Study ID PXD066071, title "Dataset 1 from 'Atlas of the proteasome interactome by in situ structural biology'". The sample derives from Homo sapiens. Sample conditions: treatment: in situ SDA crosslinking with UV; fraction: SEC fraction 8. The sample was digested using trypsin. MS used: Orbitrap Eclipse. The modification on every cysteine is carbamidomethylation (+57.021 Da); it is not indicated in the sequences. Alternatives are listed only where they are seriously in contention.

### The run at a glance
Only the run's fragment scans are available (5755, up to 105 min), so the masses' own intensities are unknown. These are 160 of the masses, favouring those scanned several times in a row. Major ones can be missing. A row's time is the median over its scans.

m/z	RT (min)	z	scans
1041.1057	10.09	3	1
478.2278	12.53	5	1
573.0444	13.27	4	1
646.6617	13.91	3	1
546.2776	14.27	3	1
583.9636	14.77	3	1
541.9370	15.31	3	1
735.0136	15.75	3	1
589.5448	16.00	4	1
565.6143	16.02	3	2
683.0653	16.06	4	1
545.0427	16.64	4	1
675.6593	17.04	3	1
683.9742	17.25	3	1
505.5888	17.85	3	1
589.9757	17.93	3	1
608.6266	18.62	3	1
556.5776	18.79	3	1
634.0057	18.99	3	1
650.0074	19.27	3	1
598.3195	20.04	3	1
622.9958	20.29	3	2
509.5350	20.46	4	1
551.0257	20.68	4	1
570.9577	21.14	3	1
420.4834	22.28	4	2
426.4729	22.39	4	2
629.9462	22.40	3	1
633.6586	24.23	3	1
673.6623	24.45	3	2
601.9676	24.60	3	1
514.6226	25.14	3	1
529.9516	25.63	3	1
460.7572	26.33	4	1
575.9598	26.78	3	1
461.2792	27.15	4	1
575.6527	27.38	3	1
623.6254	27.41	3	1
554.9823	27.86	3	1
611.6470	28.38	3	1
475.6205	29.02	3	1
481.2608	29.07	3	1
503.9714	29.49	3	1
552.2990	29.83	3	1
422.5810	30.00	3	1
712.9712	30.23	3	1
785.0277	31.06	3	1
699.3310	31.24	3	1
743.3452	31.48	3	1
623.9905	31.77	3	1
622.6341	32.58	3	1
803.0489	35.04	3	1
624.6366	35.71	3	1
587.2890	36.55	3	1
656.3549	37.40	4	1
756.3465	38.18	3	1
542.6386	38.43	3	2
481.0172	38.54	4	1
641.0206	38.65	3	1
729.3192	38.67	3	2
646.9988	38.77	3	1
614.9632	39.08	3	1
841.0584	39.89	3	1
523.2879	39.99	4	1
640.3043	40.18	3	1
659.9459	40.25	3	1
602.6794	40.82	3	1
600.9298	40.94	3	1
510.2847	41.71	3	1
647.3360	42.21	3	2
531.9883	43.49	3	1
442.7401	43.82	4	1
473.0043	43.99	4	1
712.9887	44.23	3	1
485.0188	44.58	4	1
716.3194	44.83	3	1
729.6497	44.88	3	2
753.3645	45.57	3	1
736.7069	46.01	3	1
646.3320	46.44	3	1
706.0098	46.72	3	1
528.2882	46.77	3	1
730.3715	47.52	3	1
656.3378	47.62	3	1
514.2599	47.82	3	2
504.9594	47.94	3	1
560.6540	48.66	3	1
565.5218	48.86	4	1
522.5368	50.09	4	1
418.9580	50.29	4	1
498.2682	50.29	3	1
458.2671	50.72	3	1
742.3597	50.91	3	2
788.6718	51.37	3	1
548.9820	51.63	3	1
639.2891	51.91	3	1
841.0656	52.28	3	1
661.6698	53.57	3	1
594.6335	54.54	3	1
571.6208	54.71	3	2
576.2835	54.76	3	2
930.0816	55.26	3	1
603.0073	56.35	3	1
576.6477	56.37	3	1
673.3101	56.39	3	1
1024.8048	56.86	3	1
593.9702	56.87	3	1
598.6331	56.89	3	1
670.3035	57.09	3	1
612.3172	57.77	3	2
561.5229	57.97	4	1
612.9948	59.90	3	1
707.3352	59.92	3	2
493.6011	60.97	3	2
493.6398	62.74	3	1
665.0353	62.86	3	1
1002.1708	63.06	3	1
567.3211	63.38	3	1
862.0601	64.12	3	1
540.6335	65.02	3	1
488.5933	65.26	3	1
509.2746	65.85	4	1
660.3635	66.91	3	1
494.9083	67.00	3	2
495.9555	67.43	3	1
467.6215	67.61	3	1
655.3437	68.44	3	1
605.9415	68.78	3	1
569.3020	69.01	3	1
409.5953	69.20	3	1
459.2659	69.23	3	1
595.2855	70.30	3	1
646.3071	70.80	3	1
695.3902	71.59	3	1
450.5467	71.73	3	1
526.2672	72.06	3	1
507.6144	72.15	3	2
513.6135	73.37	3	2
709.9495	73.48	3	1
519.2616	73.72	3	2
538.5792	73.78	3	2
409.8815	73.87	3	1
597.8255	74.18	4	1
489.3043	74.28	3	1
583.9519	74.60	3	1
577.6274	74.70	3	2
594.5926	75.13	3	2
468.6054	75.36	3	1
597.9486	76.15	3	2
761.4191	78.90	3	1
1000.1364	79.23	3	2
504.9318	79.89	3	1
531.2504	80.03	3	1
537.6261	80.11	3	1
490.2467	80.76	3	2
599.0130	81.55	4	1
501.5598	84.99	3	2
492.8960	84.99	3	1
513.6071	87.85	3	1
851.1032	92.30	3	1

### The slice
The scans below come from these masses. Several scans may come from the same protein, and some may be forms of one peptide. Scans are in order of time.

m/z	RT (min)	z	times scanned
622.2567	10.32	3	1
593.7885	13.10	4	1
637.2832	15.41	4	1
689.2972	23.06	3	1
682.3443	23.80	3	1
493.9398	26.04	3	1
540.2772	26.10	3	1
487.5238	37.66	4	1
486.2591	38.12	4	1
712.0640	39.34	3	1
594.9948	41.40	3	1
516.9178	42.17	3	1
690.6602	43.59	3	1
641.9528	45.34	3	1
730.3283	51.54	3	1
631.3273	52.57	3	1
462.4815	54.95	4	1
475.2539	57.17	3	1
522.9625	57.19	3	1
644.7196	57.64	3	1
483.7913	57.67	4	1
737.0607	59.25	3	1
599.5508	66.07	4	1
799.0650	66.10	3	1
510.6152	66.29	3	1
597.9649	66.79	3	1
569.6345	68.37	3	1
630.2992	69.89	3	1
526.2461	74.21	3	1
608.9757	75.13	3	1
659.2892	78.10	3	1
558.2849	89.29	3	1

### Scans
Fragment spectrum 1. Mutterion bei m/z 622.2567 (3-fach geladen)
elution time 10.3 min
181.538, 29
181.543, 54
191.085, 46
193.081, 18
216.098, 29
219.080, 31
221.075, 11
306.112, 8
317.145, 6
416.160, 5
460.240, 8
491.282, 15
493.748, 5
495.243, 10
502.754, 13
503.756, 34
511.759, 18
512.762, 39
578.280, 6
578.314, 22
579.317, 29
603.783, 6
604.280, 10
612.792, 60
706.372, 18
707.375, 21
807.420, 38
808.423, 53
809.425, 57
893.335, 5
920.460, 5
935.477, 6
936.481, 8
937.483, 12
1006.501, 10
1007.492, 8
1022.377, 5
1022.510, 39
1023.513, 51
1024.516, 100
Matched peaks: y7 at 893.335 | y8 at 1022.377
Plausible peptides:
- SPGKQDTEEDEEEDEK: tentative, 60%
Protein: Nuclear migration protein nudC (NUDC, Q9Y266), if the peptide is right

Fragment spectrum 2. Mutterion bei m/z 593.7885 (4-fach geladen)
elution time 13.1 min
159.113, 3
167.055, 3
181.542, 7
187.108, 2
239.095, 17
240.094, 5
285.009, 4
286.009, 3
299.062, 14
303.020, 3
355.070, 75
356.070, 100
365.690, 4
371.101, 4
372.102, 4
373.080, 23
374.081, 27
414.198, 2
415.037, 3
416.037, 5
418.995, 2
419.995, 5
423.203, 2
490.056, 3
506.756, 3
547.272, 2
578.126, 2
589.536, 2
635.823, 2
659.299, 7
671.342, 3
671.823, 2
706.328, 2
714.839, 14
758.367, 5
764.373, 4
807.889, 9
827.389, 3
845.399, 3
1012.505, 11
Matched peaks: b9-H2O(2+) at 414.198 | b9(2+) at 423.203 | y9(2+) at 506.756 | precursor-NH3(4+) at 589.536 | b7 at 659.299 | y13-NH3(2+) at 706.328 | y13(2+) at 714.839 | b8 at 758.367 | y14(2+) at 764.373 | y15(2+) at 807.889 | b9-H2O at 827.389 | b9 at 845.399 | y9 at 1012.505
Plausible peptides:
- AGKEESGVSVSNSQPTNESHSIK: tentative, 60%
Protein: Equilibrative nucleoside transporter 1 (SLC29A1, Q99808), if the peptide is right

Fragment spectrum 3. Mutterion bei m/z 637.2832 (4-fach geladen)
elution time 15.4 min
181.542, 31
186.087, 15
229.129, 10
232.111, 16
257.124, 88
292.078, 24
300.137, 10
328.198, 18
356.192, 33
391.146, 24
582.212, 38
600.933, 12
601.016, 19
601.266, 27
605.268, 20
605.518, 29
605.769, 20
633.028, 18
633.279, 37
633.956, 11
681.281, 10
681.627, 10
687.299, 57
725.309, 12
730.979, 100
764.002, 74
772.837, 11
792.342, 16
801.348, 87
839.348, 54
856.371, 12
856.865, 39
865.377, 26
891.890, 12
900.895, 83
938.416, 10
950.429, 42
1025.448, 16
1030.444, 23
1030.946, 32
Matched peaks: internal GQ at 186.087 | a3 at 229.129 | b3 at 257.124 | internal MC at 292.078 | a4 at 328.198 | b4 at 356.192 | internal VMC at 391.146 | y4 at 582.212 | y17(3+) at 600.933 | y22(4+) at 605.268 | y22(4+) isotope at 605.518 | y22(4+) 2nd isotope at 605.769 | precursor-NH3(4+) at 633.028 | b13-H2O(2+) at 633.279 | y18(3+) at 633.956 | y5 at 681.281 | y19(3+) at 687.299 | y20(3+) at 730.979 | y21(3+) at 764.002 | y14(2+) at 772.837 | y15-H2O(2+) at 792.342 | y15(2+) at 801.348 | y7 at 839.348 | y16-H2O(2+) at 856.371 | y16-NH3(2+) at 856.865 | y16(2+) at 865.377 | y17-H2O(2+) at 891.890 | y17(2+) at 900.895 | y8 at 938.416 | y18(2+) at 950.429 | y9 at 1025.448 | y19(2+) at 1030.444 | y19(2+) isotope at 1030.946
Plausible peptides:
- AGQVMCVAQGSGHTHSVGTVCCSR: firm, 99%
Protein: Transducin beta-like protein 3 (TBL3, Q12788)

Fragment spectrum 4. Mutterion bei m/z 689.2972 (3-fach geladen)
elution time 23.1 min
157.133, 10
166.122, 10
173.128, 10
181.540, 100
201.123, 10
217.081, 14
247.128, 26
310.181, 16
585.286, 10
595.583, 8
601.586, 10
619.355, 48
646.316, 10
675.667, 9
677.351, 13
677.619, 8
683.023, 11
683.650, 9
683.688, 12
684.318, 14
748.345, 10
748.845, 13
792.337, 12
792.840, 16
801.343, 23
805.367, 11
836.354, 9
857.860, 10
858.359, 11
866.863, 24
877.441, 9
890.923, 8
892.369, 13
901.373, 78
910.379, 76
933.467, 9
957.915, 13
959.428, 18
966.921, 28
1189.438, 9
Matched peaks: y5(2+) at 310.181 | y5 at 619.355 | y12(2+) at 748.345 | y12(2+) isotope at 748.845 | y13(2+) at 805.367 | y7 at 877.441 | b10 at 1189.438
Plausible peptides:
- [Gln->pyro-Glu]-QESENSCNKEEEPVFTR: good, 90%
Protein: Protein PRRC2C (PRRC2C, Q9Y520)

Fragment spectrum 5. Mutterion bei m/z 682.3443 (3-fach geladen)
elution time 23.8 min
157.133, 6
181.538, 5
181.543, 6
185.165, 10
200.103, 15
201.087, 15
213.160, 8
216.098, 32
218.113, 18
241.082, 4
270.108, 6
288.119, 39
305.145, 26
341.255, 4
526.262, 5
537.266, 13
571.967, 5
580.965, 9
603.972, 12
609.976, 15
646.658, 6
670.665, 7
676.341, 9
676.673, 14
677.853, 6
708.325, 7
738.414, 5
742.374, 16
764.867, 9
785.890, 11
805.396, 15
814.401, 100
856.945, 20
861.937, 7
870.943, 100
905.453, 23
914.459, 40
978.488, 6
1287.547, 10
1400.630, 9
Matched peaks: a2 at 185.165 | y2-H2O at 200.103 | y2-NH3 at 201.087 | b2 at 213.160 | internal SQ at 216.098 | y2 at 218.113 | y3-NH3 at 288.119 | y3 at 305.145 | b3 at 341.255 | internal PNGEK at 526.262 | precursor-H2O(3+) at 676.341 | precursor-NH3(3+) at 676.673 | b12(2+) at 677.853 | b7 at 738.414 | b13(2+) at 742.374 | b14(2+) at 785.890 | b15-H2O(2+) at 805.396 | b15(2+) at 814.401 | b16-H2O(2+) at 861.937 | b16(2+) at 870.943 | b17-H2O(2+) at 905.453 | b17(2+) at 914.459 | b18(2+) at 978.488
Plausible peptides:
- IVKPNGEKPDEFESGISQA: firm, 99%
Protein: Small ribosomal subunit protein eS7 (RPS7, P62081)

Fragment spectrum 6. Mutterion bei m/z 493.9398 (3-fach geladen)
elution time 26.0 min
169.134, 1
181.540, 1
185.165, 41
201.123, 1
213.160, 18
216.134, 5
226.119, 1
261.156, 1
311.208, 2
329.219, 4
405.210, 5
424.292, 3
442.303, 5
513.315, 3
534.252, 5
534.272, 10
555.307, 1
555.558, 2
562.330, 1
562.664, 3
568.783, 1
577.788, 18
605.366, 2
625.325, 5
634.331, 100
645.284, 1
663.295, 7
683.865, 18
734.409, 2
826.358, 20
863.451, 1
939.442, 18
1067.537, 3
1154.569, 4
Matched peaks: a2 at 185.165 | internal LS at 201.123 | b2 at 213.160 | internal SK at 216.134 | y2 at 261.156 | internal LSK-H2O at 311.208 | internal LSK at 329.219 | y4 at 405.210 | internal LSKL at 442.303 | y5 at 534.252 | y9(2+) at 534.272 | y10-H2O(2+) at 568.783 | y10(2+) at 577.788 | y11-H2O(2+) at 625.325 | y11(2+) at 634.331 | y6-H2O at 645.284 | y6 at 663.295 | y12(2+) at 683.865 | y7 at 826.358 | y8 at 939.442 | y9 at 1067.537 | y10 at 1154.569
Plausible peptides:
- LVLSKLYEEGSNK: firm, 99%
Protein: Proteasome subunit alpha type-3 (PSMA3, P25788)

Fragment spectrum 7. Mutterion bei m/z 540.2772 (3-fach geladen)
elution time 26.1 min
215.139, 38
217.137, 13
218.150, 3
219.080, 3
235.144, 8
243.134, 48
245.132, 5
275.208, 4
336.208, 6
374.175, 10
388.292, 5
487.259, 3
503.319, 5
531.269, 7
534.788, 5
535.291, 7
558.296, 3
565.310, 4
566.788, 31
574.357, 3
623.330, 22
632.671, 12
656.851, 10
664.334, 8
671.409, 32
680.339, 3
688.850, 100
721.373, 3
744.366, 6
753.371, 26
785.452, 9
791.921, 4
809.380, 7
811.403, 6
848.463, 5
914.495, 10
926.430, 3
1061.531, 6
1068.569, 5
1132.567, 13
Matched peaks: a2 at 215.139 | internal MI-CO at 217.137 | internal AM[Oxidation] at 219.080 | b2 at 243.134 | internal MI at 245.132 | y2 at 275.208 | y6(2+) at 336.208 | b3 at 374.175 | y3 at 388.292 | b4 at 487.259 | y4 at 503.319 | y9(2+) at 531.269 | y10-CH4SO(2+) at 534.788 | b5 at 558.296 | y10(2+) at 566.788 | y5 at 574.357 | y11(2+) at 623.330 | y12-CH4SO(2+) at 656.851 | y6 at 671.409 | y12-NH3(2+) at 680.339 | y12(2+) at 688.850 | y13-CH4SO(2+) at 721.373 | y13-H2O(2+) at 744.366 | y13(2+) at 753.371 | y7 at 785.452 | y8 at 914.495 | y9 at 1061.531 | y10-CH4SO at 1068.569 | y10 at 1132.567
Plausible peptides:
- LEMIAM[Oxidation]ENPADLKK: firm, 99%
Protein: Ubiquitin-protein ligase E3A (UBE3A, Q05086)

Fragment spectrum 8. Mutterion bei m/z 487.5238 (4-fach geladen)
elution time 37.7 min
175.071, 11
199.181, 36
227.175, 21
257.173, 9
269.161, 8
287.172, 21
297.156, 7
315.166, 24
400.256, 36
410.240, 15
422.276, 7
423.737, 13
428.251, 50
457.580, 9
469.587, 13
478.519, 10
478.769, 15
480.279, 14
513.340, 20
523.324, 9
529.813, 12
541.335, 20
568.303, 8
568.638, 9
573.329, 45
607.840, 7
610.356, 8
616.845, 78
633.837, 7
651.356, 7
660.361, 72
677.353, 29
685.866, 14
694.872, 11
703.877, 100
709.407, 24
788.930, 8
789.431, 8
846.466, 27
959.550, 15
Matched peaks: internal SS at 175.071 | a2 at 199.181 | b2 at 227.175 | internal LGSG at 315.166 | a5 at 400.256 | b5-H2O at 410.240 | y3 at 422.276 | y7(2+) at 423.737 | b5 at 428.251 | y13(3+) at 469.587 | y8(2+) at 480.279 | a6 at 513.340 | b6-H2O at 523.324 | y9(2+) at 529.813 | b6 at 541.335 | y10(2+) at 573.329 | y11-H2O(2+) at 607.840 | b7-H2O at 610.356 | y11(2+) at 616.845 | y12-H2O(2+) at 651.356 | y12(2+) at 660.361 | y13-H2O(2+) at 694.872 | y13(2+) at 703.877 | y6 at 709.407 | y15(2+) at 788.930 | y15(2+) isotope at 789.431 | y7 at 846.466 | y8 at 959.550
Plausible peptides:
- ILGSGISSSSVLHGMVFKK: firm, 99%
Protein: T-complex protein 1 subunit theta (CCT8, P50990)

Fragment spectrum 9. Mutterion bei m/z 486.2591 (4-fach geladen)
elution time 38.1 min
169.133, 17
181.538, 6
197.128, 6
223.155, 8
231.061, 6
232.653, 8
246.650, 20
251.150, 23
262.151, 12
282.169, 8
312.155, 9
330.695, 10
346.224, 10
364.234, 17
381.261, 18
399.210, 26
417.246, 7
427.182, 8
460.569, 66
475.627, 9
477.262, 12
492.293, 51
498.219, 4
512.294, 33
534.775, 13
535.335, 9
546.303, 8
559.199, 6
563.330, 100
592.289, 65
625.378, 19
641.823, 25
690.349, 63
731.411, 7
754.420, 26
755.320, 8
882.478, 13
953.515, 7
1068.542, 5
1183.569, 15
Matched peaks: internal PV-CO at 169.133 | internal PV at 197.128 | a2 at 223.155 | internal DD at 231.061 | b4(2+) at 246.650 | b2 at 251.150 | y2 at 262.151 | b5(2+) at 282.169 | internal PVD at 312.155 | b6(2+) at 330.695 | b3-H2O at 346.224 | b3 at 364.234 | y3 at 399.210 | internal PVDD at 427.182 | y12(3+) at 460.569 | y8(2+) at 477.262 | b4 at 492.293 | internal PVDDA at 498.219 | y4 at 512.294 | y9(2+) at 534.775 | a5 at 535.335 | b5-NH3 at 546.303 | b5 at 563.330 | y10(2+) at 592.289 | y5 at 625.378 | y11(2+) at 641.823 | y12(2+) at 690.349 | y6 at 754.420 | y7 at 882.478 | y8 at 953.515 | y9 at 1068.542 | y10 at 1183.569
Plausible peptides:
- HLLQAPVDDAQEILHSR: firm, 99%
Protein: Protein transport protein Sec23A (SEC23A, Q15436)

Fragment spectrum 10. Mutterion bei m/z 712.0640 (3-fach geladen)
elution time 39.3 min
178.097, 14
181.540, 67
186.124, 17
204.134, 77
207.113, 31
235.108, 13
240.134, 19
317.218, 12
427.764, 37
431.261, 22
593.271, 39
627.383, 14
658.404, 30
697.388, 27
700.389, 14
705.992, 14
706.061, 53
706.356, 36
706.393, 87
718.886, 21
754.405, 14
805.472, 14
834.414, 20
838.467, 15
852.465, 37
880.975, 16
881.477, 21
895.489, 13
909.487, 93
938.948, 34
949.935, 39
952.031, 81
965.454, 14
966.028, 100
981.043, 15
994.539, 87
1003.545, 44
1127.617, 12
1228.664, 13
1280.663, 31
Matched peaks: y2-H2O at 186.124 | y2 at 204.134 | y3 at 317.218 | y9(2+) at 427.764 | y5 at 431.261 | y7 at 627.383 | b5 at 658.404 | precursor-H2O(3+) at 706.061 | precursor-NH3(3+) at 706.393 | b12(2+) at 718.886 | b13(2+) at 754.405 | b6 at 805.472 | b15(2+) at 852.465 | b16(2+) at 880.975 | b16(2+) isotope at 881.477 | b17(2+) at 909.487 | b18(2+) at 966.028 | b19(2+) at 994.539 | y12 at 1127.617 | y13 at 1228.664 | b11 at 1280.663
Plausible peptides:
- RLFLQFTTGTDRAPVGGLGK: firm, 99%
Protein: Ubiquitin-protein ligase E3A (UBE3A, Q05086)

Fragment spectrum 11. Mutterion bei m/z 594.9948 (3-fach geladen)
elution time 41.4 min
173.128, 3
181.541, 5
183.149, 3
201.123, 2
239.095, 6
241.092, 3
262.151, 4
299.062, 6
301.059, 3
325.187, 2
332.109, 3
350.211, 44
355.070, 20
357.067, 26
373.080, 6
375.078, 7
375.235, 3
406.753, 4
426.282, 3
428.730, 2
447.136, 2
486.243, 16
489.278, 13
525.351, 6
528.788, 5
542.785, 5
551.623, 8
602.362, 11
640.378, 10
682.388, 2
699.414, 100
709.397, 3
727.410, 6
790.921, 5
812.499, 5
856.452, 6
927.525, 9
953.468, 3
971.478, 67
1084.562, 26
Matched peaks: internal IS-CO at 173.128 | internal IS at 201.123 | y2 at 262.151 | internal PLN at 325.187 | internal DSE at 332.109 | y6(2+) at 350.211 | y3 at 375.235 | y7(2+) at 406.753 | b4 at 426.282 | b8(2+) at 428.730 | internal DSED at 447.136 | b9(2+) at 486.243 | y4 at 489.278 | b5 at 525.351 | y9(2+) at 528.788 | b10(2+) at 542.785 | y5 at 602.362 | b6 at 640.378 | y6-NH3 at 682.388 | y6 at 699.414 | b7-H2O at 709.397 | b7 at 727.410 | y7 at 812.499 | b8 at 856.452 | y8 at 927.525 | b9-H2O at 953.468 | b9 at 971.478 | b10 at 1084.562
Plausible peptides:
- IRGVVDSEDLPLNISR: firm, 98%
Protein: Heat shock protein HSP 90-beta (HSP90AB1, P08238) (or a close relative)

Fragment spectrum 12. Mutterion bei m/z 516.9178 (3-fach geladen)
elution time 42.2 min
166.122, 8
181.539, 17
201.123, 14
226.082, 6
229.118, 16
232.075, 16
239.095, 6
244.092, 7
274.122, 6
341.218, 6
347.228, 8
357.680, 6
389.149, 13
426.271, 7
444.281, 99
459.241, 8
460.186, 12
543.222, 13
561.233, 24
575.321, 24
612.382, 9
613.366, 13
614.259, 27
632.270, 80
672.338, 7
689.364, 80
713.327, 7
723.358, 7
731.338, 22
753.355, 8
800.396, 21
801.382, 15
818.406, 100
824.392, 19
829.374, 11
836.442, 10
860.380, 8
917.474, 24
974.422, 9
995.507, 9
Matched peaks: internal SL at 201.123 | internal EN-H2O at 226.082 | internal LD at 229.118 | b2 at 232.075 | internal EN at 244.092 | internal CL at 274.122 | y3 at 347.228 | internal CLD at 389.149 | y4-H2O at 426.271 | y4 at 444.281 | y8(2+) at 459.241 | b4 at 460.186 | b5-H2O at 543.222 | b5 at 561.233 | y5 at 575.321 | b6-H2O at 614.259 | b6 at 632.270 | y6-NH3 at 672.338 | y6 at 689.364 | b7-H2O at 713.327 | b7 at 731.338 | y7-H2O at 800.396 | y7-NH3 at 801.382 | y7 at 818.406 | b8 at 860.380 | y8 at 917.474 | b9 at 974.422
Plausible peptides:
- ACLDTAVENMPSLK: firm, 99%
Protein: Fatty acid synthase (FASN, P49327)

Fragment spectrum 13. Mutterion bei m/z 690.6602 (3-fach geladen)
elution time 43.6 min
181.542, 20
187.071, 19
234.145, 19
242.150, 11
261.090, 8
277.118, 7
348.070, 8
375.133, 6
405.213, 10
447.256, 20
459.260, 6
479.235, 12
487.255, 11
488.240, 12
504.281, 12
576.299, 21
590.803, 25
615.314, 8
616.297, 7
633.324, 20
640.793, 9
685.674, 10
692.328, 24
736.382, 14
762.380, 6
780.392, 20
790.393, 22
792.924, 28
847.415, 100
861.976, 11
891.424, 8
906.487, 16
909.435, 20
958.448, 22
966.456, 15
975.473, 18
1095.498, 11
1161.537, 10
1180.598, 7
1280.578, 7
Matched peaks: internal EG at 187.071 | y2 at 234.145 | b2 at 242.150 | internal EF at 277.118 | b3 at 405.213 | y5 at 447.256 | y10-H2O(2+) at 479.235 | b4-NH3 at 487.255 | y10(2+) at 488.240 | b4 at 504.281 | y6 at 576.299 | b5-H2O at 615.314 | b5-NH3 at 616.297 | b5 at 633.324 | b6-H2O at 762.380 | b6 at 780.392 | y8 at 790.393 | y9 at 847.415 | b7-H2O at 891.424 | b7 at 909.435 | y10-NH3 at 958.448 | b8 at 966.456 | y10 at 975.473 | b9 at 1095.498 | y12 at 1161.537 | b11 at 1280.578
Plausible peptides:
- QLYVEFEGEQGVDEGGVSK: firm, 99%
Protein: Ubiquitin-protein ligase E3A (UBE3A, Q05086)

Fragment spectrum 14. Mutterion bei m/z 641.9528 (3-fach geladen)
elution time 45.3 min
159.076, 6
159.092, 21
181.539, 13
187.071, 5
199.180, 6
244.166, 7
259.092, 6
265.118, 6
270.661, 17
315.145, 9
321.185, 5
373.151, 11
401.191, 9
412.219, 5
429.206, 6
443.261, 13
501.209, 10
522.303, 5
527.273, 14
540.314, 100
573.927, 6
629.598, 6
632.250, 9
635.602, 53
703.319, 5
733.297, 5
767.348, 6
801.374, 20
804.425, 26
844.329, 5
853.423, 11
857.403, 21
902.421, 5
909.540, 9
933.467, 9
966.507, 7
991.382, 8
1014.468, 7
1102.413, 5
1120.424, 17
Matched peaks: a2 at 159.076 | imm W at 159.092 | b2 at 187.071 | internal EE at 259.092 | internal YT at 265.118 | y6(2+) at 270.661 | internal WQ at 315.145 | y7(2+) at 321.185 | b3 at 373.151 | y5 at 443.261 | b4 at 501.209 | y6 at 540.314 | b5 at 632.250 | y13-H2O(2+) at 703.319 | b6 at 733.297 | y14-H2O(2+) at 767.348 | y8 at 804.425 | b7-H2O at 844.329 | y9 at 933.467 | b8 at 991.382 | b9-H2O at 1102.413 | b9 at 1120.424
Plausible peptides:
- DAWQMTEEEYTPPAGAK: firm, 99%
Protein: Proteasome adapter and scaffold protein ECM29 (ECPAS, Q5VYK3)

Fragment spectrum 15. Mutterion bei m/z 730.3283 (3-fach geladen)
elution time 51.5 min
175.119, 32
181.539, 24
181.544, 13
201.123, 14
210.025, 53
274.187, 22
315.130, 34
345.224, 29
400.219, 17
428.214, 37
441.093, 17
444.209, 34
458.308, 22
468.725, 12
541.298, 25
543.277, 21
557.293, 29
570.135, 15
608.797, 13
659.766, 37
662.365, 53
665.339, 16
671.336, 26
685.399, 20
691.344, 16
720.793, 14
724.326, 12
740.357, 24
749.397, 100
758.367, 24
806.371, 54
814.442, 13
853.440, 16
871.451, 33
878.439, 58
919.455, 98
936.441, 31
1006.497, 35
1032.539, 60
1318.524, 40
Matched peaks: none
Plausible peptides: no reliable match

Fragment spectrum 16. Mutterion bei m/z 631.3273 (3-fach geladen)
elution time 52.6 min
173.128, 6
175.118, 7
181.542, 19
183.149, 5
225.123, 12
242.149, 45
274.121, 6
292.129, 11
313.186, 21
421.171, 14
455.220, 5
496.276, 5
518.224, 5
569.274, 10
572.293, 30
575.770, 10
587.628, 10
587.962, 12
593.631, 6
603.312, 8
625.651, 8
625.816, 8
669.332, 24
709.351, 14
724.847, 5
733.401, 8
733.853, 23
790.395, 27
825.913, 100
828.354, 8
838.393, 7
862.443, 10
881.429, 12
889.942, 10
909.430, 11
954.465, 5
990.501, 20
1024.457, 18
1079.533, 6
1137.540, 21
Matched peaks: none
Plausible peptides: none found

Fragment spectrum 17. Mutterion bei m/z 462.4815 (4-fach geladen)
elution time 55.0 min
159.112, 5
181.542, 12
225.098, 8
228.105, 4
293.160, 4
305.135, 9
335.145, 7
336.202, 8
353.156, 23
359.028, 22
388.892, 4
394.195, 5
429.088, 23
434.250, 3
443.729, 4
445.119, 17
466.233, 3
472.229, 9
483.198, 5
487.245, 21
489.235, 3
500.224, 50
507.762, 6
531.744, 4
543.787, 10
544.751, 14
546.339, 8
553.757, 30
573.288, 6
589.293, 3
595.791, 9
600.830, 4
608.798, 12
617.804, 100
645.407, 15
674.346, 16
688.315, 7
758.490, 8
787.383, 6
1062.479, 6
Matched peaks: b2 at 225.098 | b3-H2O at 335.145 | b3 at 353.156 | a4 at 472.229 | b4-NH3 at 483.198 | b4 at 500.224 | y8(2+) at 507.762 | y9(2+) at 589.293 | y10-H2O(2+) at 608.798 | y10(2+) at 617.804 | y11(2+) at 674.346
Plausible peptides:
- HSQFIGYPITLYLEK with a calcium ion in place of two protons (+37.947 Da) (unlocalised): speculative, 35%
Protein: Heat shock protein HSP 90-beta (HSP90AB1, P08238) (or a close relative), if the peptide is right

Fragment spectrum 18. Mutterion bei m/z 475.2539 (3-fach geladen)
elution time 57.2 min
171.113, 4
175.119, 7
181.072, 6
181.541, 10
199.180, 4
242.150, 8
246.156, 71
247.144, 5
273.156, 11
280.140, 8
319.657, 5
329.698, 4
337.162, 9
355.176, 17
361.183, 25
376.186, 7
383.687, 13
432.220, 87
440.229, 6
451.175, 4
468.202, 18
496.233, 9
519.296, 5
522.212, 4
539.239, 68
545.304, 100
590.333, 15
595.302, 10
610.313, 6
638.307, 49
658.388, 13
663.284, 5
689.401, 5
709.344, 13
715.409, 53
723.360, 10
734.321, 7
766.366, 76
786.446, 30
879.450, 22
Matched peaks: y1 at 175.119 | b3 at 242.150 | y6(2+) at 355.176 | y7(2+) at 383.687 | b7 at 658.388 | y6 at 709.344 | b8 at 715.409 | y7 at 766.366
Plausible peptides:
- LAGVFLGGRSM[Oxidation]GSR: fair, 70%
- LAGVFGLGRSM[Oxidation]GSR: speculative, 10%
These differ by one swap of neighbours.
Protein: Testis-expressed protein 30 (TEX30, Q5JUR7), if the peptide is right

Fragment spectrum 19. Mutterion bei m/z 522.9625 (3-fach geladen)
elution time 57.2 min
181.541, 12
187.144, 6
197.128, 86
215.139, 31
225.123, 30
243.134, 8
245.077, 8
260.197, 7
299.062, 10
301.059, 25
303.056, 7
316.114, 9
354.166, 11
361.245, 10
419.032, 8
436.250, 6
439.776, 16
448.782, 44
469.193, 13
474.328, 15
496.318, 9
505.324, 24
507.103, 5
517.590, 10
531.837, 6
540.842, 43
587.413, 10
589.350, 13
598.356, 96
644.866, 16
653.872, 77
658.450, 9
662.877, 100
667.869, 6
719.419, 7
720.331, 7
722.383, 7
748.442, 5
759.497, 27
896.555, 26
Matched peaks: a2 at 215.139 | b2-H2O at 225.123 | b2 at 243.134 | internal ED at 245.077 | y2 at 260.197 | internal EDA at 316.114 | b3-H2O at 354.166 | y3 at 361.245 | y8-H2O(2+) at 439.776 | y8(2+) at 448.782 | b4-H2O at 469.193 | y4 at 474.328 | y9-H2O(2+) at 496.318 | y9(2+) at 505.324 | y10-H2O(2+) at 531.837 | y10(2+) at 540.842 | y5 at 587.413 | y11-H2O(2+) at 589.350 | y11(2+) at 598.356 | y12-H2O(2+) at 653.872 | y6 at 658.450 | y12(2+) at 662.877 | y13(2+) at 719.419 | y7 at 759.497 | y8 at 896.555
Plausible peptides:
- ELEDAIHTAILTLK: firm, 99%
Protein: Proteasome subunit alpha type-2 (PSMA2, P25787)

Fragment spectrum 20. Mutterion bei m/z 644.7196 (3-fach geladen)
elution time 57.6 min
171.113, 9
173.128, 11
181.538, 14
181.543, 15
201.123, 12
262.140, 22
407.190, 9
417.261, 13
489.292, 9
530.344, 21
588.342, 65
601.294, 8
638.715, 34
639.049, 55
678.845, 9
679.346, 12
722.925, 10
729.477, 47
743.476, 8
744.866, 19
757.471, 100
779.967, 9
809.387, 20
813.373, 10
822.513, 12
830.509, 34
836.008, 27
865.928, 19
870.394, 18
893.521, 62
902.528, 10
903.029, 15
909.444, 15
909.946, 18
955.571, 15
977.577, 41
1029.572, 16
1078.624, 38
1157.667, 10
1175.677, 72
Matched peaks: y2 at 262.140 | b3 at 417.261 | y8(2+) at 489.292 | b4 at 530.344 | y10(2+) at 588.342 | precursor-H2O(3+) at 638.715 | precursor-NH3(3+) at 639.049 | b12(2+) at 722.925 | a6 at 729.477 | y6 at 743.476 | b6 at 757.471 | y7 at 830.509 | b14(2+) at 836.008 | b15(2+) at 893.521 | b8 at 955.571 | y8 at 977.577 | y9 at 1078.624 | y10-H2O at 1157.667 | y10 at 1175.677
Plausible peptides:
- RFILNLPTFSVRIIDK: firm, 99%
Protein: Proteasome subunit beta type-2 (PSMB2, P49721)

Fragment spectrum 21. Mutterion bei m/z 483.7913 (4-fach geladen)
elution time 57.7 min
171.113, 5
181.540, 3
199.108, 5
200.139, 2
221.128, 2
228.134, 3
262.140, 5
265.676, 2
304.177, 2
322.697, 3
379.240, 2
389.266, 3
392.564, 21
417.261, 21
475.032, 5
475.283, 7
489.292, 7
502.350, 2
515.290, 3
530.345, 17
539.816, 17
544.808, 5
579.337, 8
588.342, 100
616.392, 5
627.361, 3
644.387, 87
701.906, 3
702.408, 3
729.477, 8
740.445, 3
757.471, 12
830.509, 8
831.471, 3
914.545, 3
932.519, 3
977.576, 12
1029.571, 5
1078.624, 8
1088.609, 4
Same neutral mass as scan 20, at another charge and at about the same time. The peaks in common include scan 20's b4, b6, y2, y7, y8, y8(2+), y9 and y10(2+).
Matched peaks: internal PT-CO at 171.113 | internal PT at 199.108 | internal LN-CO at 200.139 | internal LN at 228.134 | y2 at 262.140 | b4(2+) at 265.676 | b2 at 304.177 | b5(2+) at 322.697 | b6(2+) at 379.240 | a3 at 389.266 | y10(3+) at 392.564 | b3 at 417.261 | y8(2+) at 489.292 | a4 at 502.350 | b4 at 530.345 | y9(2+) at 539.816 | y10-H2O(2+) at 579.337 | y10(2+) at 588.342 | a5 at 616.392 | b5-NH3 at 627.361 | b5 at 644.387 | y12(2+) at 701.906 | y12(2+) isotope at 702.408 | a6 at 729.477 | b6-NH3 at 740.445 | b6 at 757.471 | y7 at 830.509 | y8 at 977.576 | y9 at 1078.624
Plausible peptides:
- RFILNLPTFSVRIIDK: firm, 99%
Protein: Proteasome subunit beta type-2 (PSMB2, P49721)

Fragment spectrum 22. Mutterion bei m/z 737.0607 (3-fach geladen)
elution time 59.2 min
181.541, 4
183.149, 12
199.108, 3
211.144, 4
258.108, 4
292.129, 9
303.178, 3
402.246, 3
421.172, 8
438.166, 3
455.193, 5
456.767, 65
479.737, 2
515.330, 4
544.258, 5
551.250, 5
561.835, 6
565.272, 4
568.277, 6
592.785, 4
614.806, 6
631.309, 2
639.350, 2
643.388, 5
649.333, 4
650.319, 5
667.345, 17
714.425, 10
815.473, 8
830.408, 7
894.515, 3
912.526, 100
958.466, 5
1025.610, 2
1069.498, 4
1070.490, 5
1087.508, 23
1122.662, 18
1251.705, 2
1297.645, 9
Matched peaks: internal PI-CO at 183.149 | internal PT at 199.108 | internal PI at 211.144 | internal QE at 258.108 | b2 at 292.129 | y2 at 303.178 | y3 at 402.246 | internal YQE at 421.172 | b3-NH3 at 438.166 | b3 at 455.193 | y8(2+) at 456.767 | y4 at 515.330 | b4-NH3 at 551.250 | y10(2+) at 561.835 | b4 at 568.277 | a5 at 639.350 | y5 at 643.388 | b5-H2O at 649.333 | b5-NH3 at 650.319 | b5 at 667.345 | y6 at 714.425 | y7 at 815.473 | b6 at 830.408 | y8-H2O at 894.515 | y8 at 912.526 | b7 at 958.466 | y9 at 1025.610 | b8-H2O at 1069.498 | b8-NH3 at 1070.490 | b8 at 1087.508 | y10 at 1122.662 | y11 at 1251.705 | b10 at 1297.645
Plausible peptides:
- QYYLVYQEPIPTAQLVQR: firm, 99%
Protein: Proteasome subunit alpha type-2 (PSMA2, P25787)

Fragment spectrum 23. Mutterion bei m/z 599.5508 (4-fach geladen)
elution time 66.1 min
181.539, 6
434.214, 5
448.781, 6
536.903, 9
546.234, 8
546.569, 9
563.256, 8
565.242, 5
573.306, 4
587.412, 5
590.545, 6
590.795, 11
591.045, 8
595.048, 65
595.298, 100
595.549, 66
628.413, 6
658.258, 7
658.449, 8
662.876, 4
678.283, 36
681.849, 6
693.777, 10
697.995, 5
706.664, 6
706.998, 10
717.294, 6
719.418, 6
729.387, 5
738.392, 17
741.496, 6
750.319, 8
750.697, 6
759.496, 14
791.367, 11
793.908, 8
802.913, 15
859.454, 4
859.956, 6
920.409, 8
Relative to scan 19, the neutral mass is about 828.31 Da heavier. Recurring here: that scan's y5, y6, y7 and y8(2+).
Matched peaks: b3 at 434.214 | y8(2+) at 448.781 | b13(3+) at 546.234 | b13(3+) isotope at 546.569 | b4 at 563.256 | y15(3+) at 573.306 | y5 at 587.412 | precursor-H2O(4+) at 595.048 | precursor-NH3(4+) at 595.298 | precursor-NH3(4+) isotope at 595.549 | b10(2+) at 658.258 | y6 at 658.449 | b5 at 678.283 | y12(2+) at 681.849 | b11(2+) at 693.777 | y13-H2O(2+) at 729.387 | y13(2+) at 738.392 | b12(2+) at 750.319 | y7 at 759.496 | b6 at 791.367 | y14-H2O(2+) at 793.908 | y14(2+) at 802.913 | y15(2+) at 859.454 | y15(2+) isotope at 859.956 | b7 at 920.409
Plausible peptides:
- RYNEDLELEDAIHTAILTLK, carrying a calcium ion in place of two protons (+37.947 Da) at an undetermined site: good, 90%
Protein: Proteasome subunit alpha type-2 (PSMA2, P25787)

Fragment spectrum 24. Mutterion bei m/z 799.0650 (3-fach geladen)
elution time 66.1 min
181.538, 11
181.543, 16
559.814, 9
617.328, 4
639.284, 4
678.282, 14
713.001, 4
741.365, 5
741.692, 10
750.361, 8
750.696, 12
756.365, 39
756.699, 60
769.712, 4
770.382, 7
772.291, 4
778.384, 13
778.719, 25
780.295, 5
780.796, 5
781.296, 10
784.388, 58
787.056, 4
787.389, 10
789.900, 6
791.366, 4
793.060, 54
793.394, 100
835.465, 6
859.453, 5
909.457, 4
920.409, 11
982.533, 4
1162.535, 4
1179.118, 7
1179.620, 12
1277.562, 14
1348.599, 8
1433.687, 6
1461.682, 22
The same neutral mass and time as scan 23, whose b5, b6, b7 and y15(2+) recur. So this is probably the same peptide, though this scan can't settle it alone.
Matched peaks: none
Plausible peptides: unassigned

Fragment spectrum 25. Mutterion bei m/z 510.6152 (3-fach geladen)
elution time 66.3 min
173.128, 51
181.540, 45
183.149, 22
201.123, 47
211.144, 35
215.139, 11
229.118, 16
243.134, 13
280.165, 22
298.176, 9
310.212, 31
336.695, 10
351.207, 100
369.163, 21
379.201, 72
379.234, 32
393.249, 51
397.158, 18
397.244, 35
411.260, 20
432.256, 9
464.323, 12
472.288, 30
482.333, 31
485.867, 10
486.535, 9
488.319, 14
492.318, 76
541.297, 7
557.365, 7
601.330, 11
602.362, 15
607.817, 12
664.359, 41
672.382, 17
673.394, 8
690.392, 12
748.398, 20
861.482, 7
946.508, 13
Matched peaks: a2 at 201.123 | b2 at 229.118 | y4 at 472.288 | b5 at 541.297 | y5 at 601.330 | y6 at 748.398 | y7 at 861.482
Plausible peptides:
- EVQLAQIFEPLSR: good, 90%
Protein: Sister chromatid cohesion protein PDS5 homolog A (PDS5A, Q29RF7)

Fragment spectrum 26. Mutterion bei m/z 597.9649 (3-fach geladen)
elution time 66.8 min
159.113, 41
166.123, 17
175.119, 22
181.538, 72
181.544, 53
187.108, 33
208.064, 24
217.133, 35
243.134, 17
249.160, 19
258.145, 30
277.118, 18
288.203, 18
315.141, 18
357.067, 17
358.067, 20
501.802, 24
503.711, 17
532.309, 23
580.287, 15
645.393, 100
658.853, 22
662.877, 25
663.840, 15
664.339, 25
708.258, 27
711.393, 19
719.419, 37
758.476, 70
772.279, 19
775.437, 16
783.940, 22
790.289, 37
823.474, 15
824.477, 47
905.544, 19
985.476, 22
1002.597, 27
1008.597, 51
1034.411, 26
Matched peaks: y5-NH3(2+) at 258.145 | y9(2+) at 501.802 | y5 at 532.309 | y6 at 645.393 | y7 at 758.476 | b6-H2O at 772.279 | b6 at 790.289 | y8 at 905.544 | y9 at 1002.597 | b8 at 1034.411
Plausible peptides:
- FSFM[Oxidation]TCPFILNAVTK: good, 90%
Protein: Ubiquitin-protein ligase E3A (UBE3A, Q05086)

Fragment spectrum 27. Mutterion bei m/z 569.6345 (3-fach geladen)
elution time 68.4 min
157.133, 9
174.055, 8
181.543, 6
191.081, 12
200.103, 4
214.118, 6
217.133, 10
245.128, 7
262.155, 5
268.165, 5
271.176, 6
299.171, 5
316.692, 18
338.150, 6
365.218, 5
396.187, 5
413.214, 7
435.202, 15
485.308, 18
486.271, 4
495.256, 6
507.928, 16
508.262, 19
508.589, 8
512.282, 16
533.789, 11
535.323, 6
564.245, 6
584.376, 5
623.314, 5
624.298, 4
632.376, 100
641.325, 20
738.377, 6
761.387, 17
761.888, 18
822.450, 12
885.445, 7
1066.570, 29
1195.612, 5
Matched peaks: b3 at 200.103 | internal VN at 214.118 | internal PF-CO at 217.133 | internal PF at 245.128 | y5(2+) at 268.165 | a4 at 271.176 | b4 at 299.171 | y6(2+) at 316.692 | internal FW[Trp->Kynurenin] at 338.150 | y3 at 365.218 | b5-NH3 at 396.187 | b5 at 413.214 | internal PFW[Trp->Kynurenin] at 435.202 | internal PGLFA at 486.271 | b6-NH3 at 495.256 | b6 at 512.282 | y9(2+) at 533.789 | y5 at 535.323 | internal EPFW[Trp->Kynurenin] at 564.245 | b7-H2O at 623.314 | b7-NH3 at 624.298 | y6 at 632.376 | b7 at 641.325 | b8 at 738.377 | y7 at 822.450 | b9 at 885.445 | y9 at 1066.570 | y10 at 1195.612
Plausible peptides:
- AAGVNVEPFW[Trp->Kynurenin]PGLFAK: good, 90%
Protein: Large ribosomal subunit protein P1 (RPLP1, P05386)

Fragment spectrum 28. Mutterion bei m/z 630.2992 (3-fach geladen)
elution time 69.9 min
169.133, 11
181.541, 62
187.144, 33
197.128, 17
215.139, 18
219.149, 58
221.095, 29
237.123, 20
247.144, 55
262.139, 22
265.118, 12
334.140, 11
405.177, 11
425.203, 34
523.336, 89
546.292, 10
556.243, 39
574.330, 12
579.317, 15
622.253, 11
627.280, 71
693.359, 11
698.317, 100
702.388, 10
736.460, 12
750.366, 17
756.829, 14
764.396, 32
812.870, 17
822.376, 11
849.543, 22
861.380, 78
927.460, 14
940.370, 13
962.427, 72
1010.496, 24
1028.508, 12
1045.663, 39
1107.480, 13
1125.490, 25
Matched peaks: a2 at 219.149 | internal YT-CO at 237.123 | b2 at 247.144 | y2 at 262.139 | internal YT at 265.118 | internal GEF at 334.140 | internal GEFA at 405.177 | y3 at 425.203 | b5 at 546.292 | y4 at 556.243 | y5 at 627.280 | b6 at 693.359 | y6 at 698.317 | b7 at 764.396 | y14-H2O(2+) at 812.870 | y7 at 861.380 | b8 at 927.460 | y8 at 962.427 | b9-H2O at 1010.496 | b9 at 1028.508 | y9-H2O at 1107.480 | y9 at 1125.490
Plausible peptides:
- VFIGEFAYTYAAMYDK: firm, 99%
Protein: NAD(P)H dehydrogenase [quinone] 1 (NQO1, P15559)

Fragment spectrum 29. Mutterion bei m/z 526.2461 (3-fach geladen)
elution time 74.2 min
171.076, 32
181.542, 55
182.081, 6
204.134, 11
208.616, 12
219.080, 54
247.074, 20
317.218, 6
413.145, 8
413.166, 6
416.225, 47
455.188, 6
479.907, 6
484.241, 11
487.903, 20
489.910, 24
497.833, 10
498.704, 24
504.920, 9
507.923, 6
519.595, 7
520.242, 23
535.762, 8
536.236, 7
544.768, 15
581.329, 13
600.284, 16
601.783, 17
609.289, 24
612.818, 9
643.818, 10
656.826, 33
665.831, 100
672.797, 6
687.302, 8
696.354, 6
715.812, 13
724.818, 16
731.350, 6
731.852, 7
Matched peaks: y2 at 204.134 | a2 at 219.080 | b2 at 247.074 | y3 at 317.218 | y13(3+) at 487.903 | precursor-H2O(3+) at 520.242 | y5 at 581.329 | y11-H2O(2+) at 600.284 | y11(2+) at 609.289 | y12-H2O(2+) at 656.826 | y12(2+) at 665.831 | y6 at 696.354 | y13(2+) at 731.350 | y13(2+) isotope at 731.852
Plausible peptides:
- DMLEAGILDTYLGK and a calcium ion in place of two protons (+37.947 Da), position not fixed by the fragments: good, 90%
Protein: T-complex protein 1 subunit theta (CCT8, P50990)

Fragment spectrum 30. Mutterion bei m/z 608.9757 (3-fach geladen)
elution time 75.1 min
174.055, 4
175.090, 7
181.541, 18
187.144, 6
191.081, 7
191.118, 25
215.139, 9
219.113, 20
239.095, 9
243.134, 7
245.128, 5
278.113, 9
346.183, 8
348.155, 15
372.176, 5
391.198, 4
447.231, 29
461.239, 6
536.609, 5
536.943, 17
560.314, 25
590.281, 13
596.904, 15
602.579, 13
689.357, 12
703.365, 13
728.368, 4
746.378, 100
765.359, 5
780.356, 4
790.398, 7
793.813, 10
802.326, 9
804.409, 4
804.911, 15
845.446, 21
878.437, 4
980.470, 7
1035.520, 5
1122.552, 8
Matched peaks: internal LT-CO at 187.144 | a2 at 191.118 | internal LT at 215.139 | b2 at 219.113 | internal EL at 243.134 | internal SW[Trp->Kynurenin] at 278.113 | y3 at 346.183 | b3 at 348.155 | internal ELE at 372.176 | internal LSW[Trp->Kynurenin] at 391.198 | y4 at 447.231 | b4 at 461.239 | y5 at 560.314 | b5 at 590.281 | y6 at 689.357 | b6 at 703.365 | y7-H2O at 728.368 | y7 at 746.378 | b7 at 790.398 | y8 at 845.446 | b8 at 980.470 | y9 at 1035.520 | y10 at 1122.552
Plausible peptides:
- AFELELSW[Trp->Kynurenin]VGELTNGR: good, 90%
Protein: Proteasome subunit alpha type-3 (PSMA3, P25788)

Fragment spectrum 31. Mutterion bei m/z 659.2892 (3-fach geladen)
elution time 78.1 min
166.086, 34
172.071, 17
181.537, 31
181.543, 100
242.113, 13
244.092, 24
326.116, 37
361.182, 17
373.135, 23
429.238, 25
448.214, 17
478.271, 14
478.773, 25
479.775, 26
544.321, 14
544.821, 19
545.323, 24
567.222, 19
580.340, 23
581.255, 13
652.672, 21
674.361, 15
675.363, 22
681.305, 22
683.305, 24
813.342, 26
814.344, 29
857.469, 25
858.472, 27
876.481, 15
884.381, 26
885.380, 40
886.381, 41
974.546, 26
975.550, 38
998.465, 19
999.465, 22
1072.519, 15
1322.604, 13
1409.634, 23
Matched peaks: y1 at 166.086 | b2 at 244.092 | y2 at 326.116 | b3 at 373.135 | y5 at 567.222 | b10 at 1322.604 | b11 at 1409.634
Plausible peptides:
- DQELYFFHELSPGSCF: good, 90%
Protein: Threonine--tRNA ligase 1, cytoplasmic (TARS1, P26639)

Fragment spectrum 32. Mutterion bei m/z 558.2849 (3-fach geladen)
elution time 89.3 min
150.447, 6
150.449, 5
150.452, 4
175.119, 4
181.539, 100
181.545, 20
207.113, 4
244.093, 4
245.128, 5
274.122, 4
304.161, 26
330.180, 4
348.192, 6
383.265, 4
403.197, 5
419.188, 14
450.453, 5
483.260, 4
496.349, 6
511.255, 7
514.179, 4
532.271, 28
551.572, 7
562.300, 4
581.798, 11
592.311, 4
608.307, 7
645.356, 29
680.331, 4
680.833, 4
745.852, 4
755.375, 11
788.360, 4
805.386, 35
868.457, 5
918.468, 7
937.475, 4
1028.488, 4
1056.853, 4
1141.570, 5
Matched peaks: y1 at 175.119 | a2 at 207.113 | internal PF at 245.128 | internal LC at 274.122 | y2 at 304.161 | b3-H2O at 330.180 | b3 at 348.192 | y6(2+) at 403.197 | y3 at 419.188 | a4 at 483.260 | b4 at 511.255 | y4 at 532.271 | y9(2+) at 581.798 | b5 at 608.307 | y5 at 645.356 | b6 at 755.375 | y6-NH3 at 788.360 | y6 at 805.386 | b7 at 868.457 | y7 at 918.468 | b8 at 1028.488 | b9 at 1141.570
Plausible peptides:
- FSLYPFLCLLDER: firm, 99%
Protein: DNA-directed RNA polymerase, mitochondrial (POLRMT, O00411)

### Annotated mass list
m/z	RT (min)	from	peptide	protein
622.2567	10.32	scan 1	SPGKQDTEEDEEEDEK (uncertain)	NUDC, if the peptide is right
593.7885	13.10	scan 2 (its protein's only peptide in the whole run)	AGKEESGVSVSNSQPTNESHSIK (uncertain)	SLC29A1, if the peptide is right (rests on one peptide)
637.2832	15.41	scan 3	AGQVMCVAQGSGHTHSVGTVCCSR	TBL3
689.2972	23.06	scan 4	[Gln->pyro-Glu]-QESENSCNKEEEPVFTR	PRRC2C
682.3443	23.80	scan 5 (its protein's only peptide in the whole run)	IVKPNGEKPDEFESGISQA	RPS7 (rests on one peptide)
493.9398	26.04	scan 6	LVLSKLYEEGSNK	PSMA3
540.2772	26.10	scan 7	LEMIAM[Oxidation]ENPADLKK	UBE3A
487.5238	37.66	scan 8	ILGSGISSSSVLHGMVFKK	CCT8
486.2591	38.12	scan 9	HLLQAPVDDAQEILHSR	SEC23A
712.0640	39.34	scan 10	RLFLQFTTGTDRAPVGGLGK	UBE3A
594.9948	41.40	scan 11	IRGVVDSEDLPLNISR	HSP90AB1 (or a close relative)
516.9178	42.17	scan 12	ACLDTAVENMPSLK	FASN
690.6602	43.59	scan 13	QLYVEFEGEQGVDEGGVSK	UBE3A
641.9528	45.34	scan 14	DAWQMTEEEYTPPAGAK	ECPAS
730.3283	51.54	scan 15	not assigned	-
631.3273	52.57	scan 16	not assigned	-
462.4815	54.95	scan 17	HSQFIGYPITLYLEK, carrying a calcium ion in place of two protons (+37.947 Da) at an undetermined site (only a guess)	HSP90AB1 (or a close relative), if the peptide is right
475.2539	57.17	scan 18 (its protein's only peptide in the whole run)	LAGVFLGGRSM[Oxidation]GSR (uncertain)	TEX30, if the peptide is right (rests on one peptide)
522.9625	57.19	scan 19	ELEDAIHTAILTLK	PSMA2
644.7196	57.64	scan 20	RFILNLPTFSVRIIDK	PSMB2
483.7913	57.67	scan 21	RFILNLPTFSVRIIDK	PSMB2
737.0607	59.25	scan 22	QYYLVYQEPIPTAQLVQR	PSMA2
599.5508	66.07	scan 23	RYNEDLELEDAIHTAILTLK plus a calcium ion in place of two protons (+37.947 Da), site not determined	PSMA2
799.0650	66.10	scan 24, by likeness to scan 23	RYNEDLELEDAIHTAILTLK and a calcium ion in place of two protons (+37.947 Da), position not fixed by the fragments	PSMA2
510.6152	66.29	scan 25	EVQLAQIFEPLSR	PDS5A
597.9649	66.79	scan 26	FSFM[Oxidation]TCPFILNAVTK	UBE3A
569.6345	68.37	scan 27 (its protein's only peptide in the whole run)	AAGVNVEPFW[Trp->Kynurenin]PGLFAK	RPLP1 (rests on one peptide)
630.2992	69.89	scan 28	VFIGEFAYTYAAMYDK	NQO1
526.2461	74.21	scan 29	DMLEAGILDTYLGK plus a calcium ion in place of two protons (+37.947 Da), site not determined	CCT8
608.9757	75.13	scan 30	AFELELSW[Trp->Kynurenin]VGELTNGR	PSMA3
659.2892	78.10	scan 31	DQELYFFHELSPGSCF	TARS1
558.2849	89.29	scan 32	FSLYPFLCLLDER	POLRMT

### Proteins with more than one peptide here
- Scans 6 and 30: 2 peptides of Proteasome subunit alpha type-3 (PSMA3, P25788). These scans cover residues 53-65 and 209-224 of its 255 residues.
- Scans 7, 10, 13 and 26: 4 peptides of Ubiquitin-protein ligase E3A (UBE3A, Q05086). These scans cover residues 475-489, 540-572 and 803-822 of its 875 residues.
- Scans 8 and 29: 2 peptides of T-complex protein 1 subunit theta (CCT8, P50990). These scans cover residues 207-225 and 491-504 of its 548 residues.
- Scans 19, 22 and 23: 3 peptides of Proteasome subunit alpha type-2 (PSMA2, P25787). These scans cover residues 96-113 and 177-196 of its 234 residues.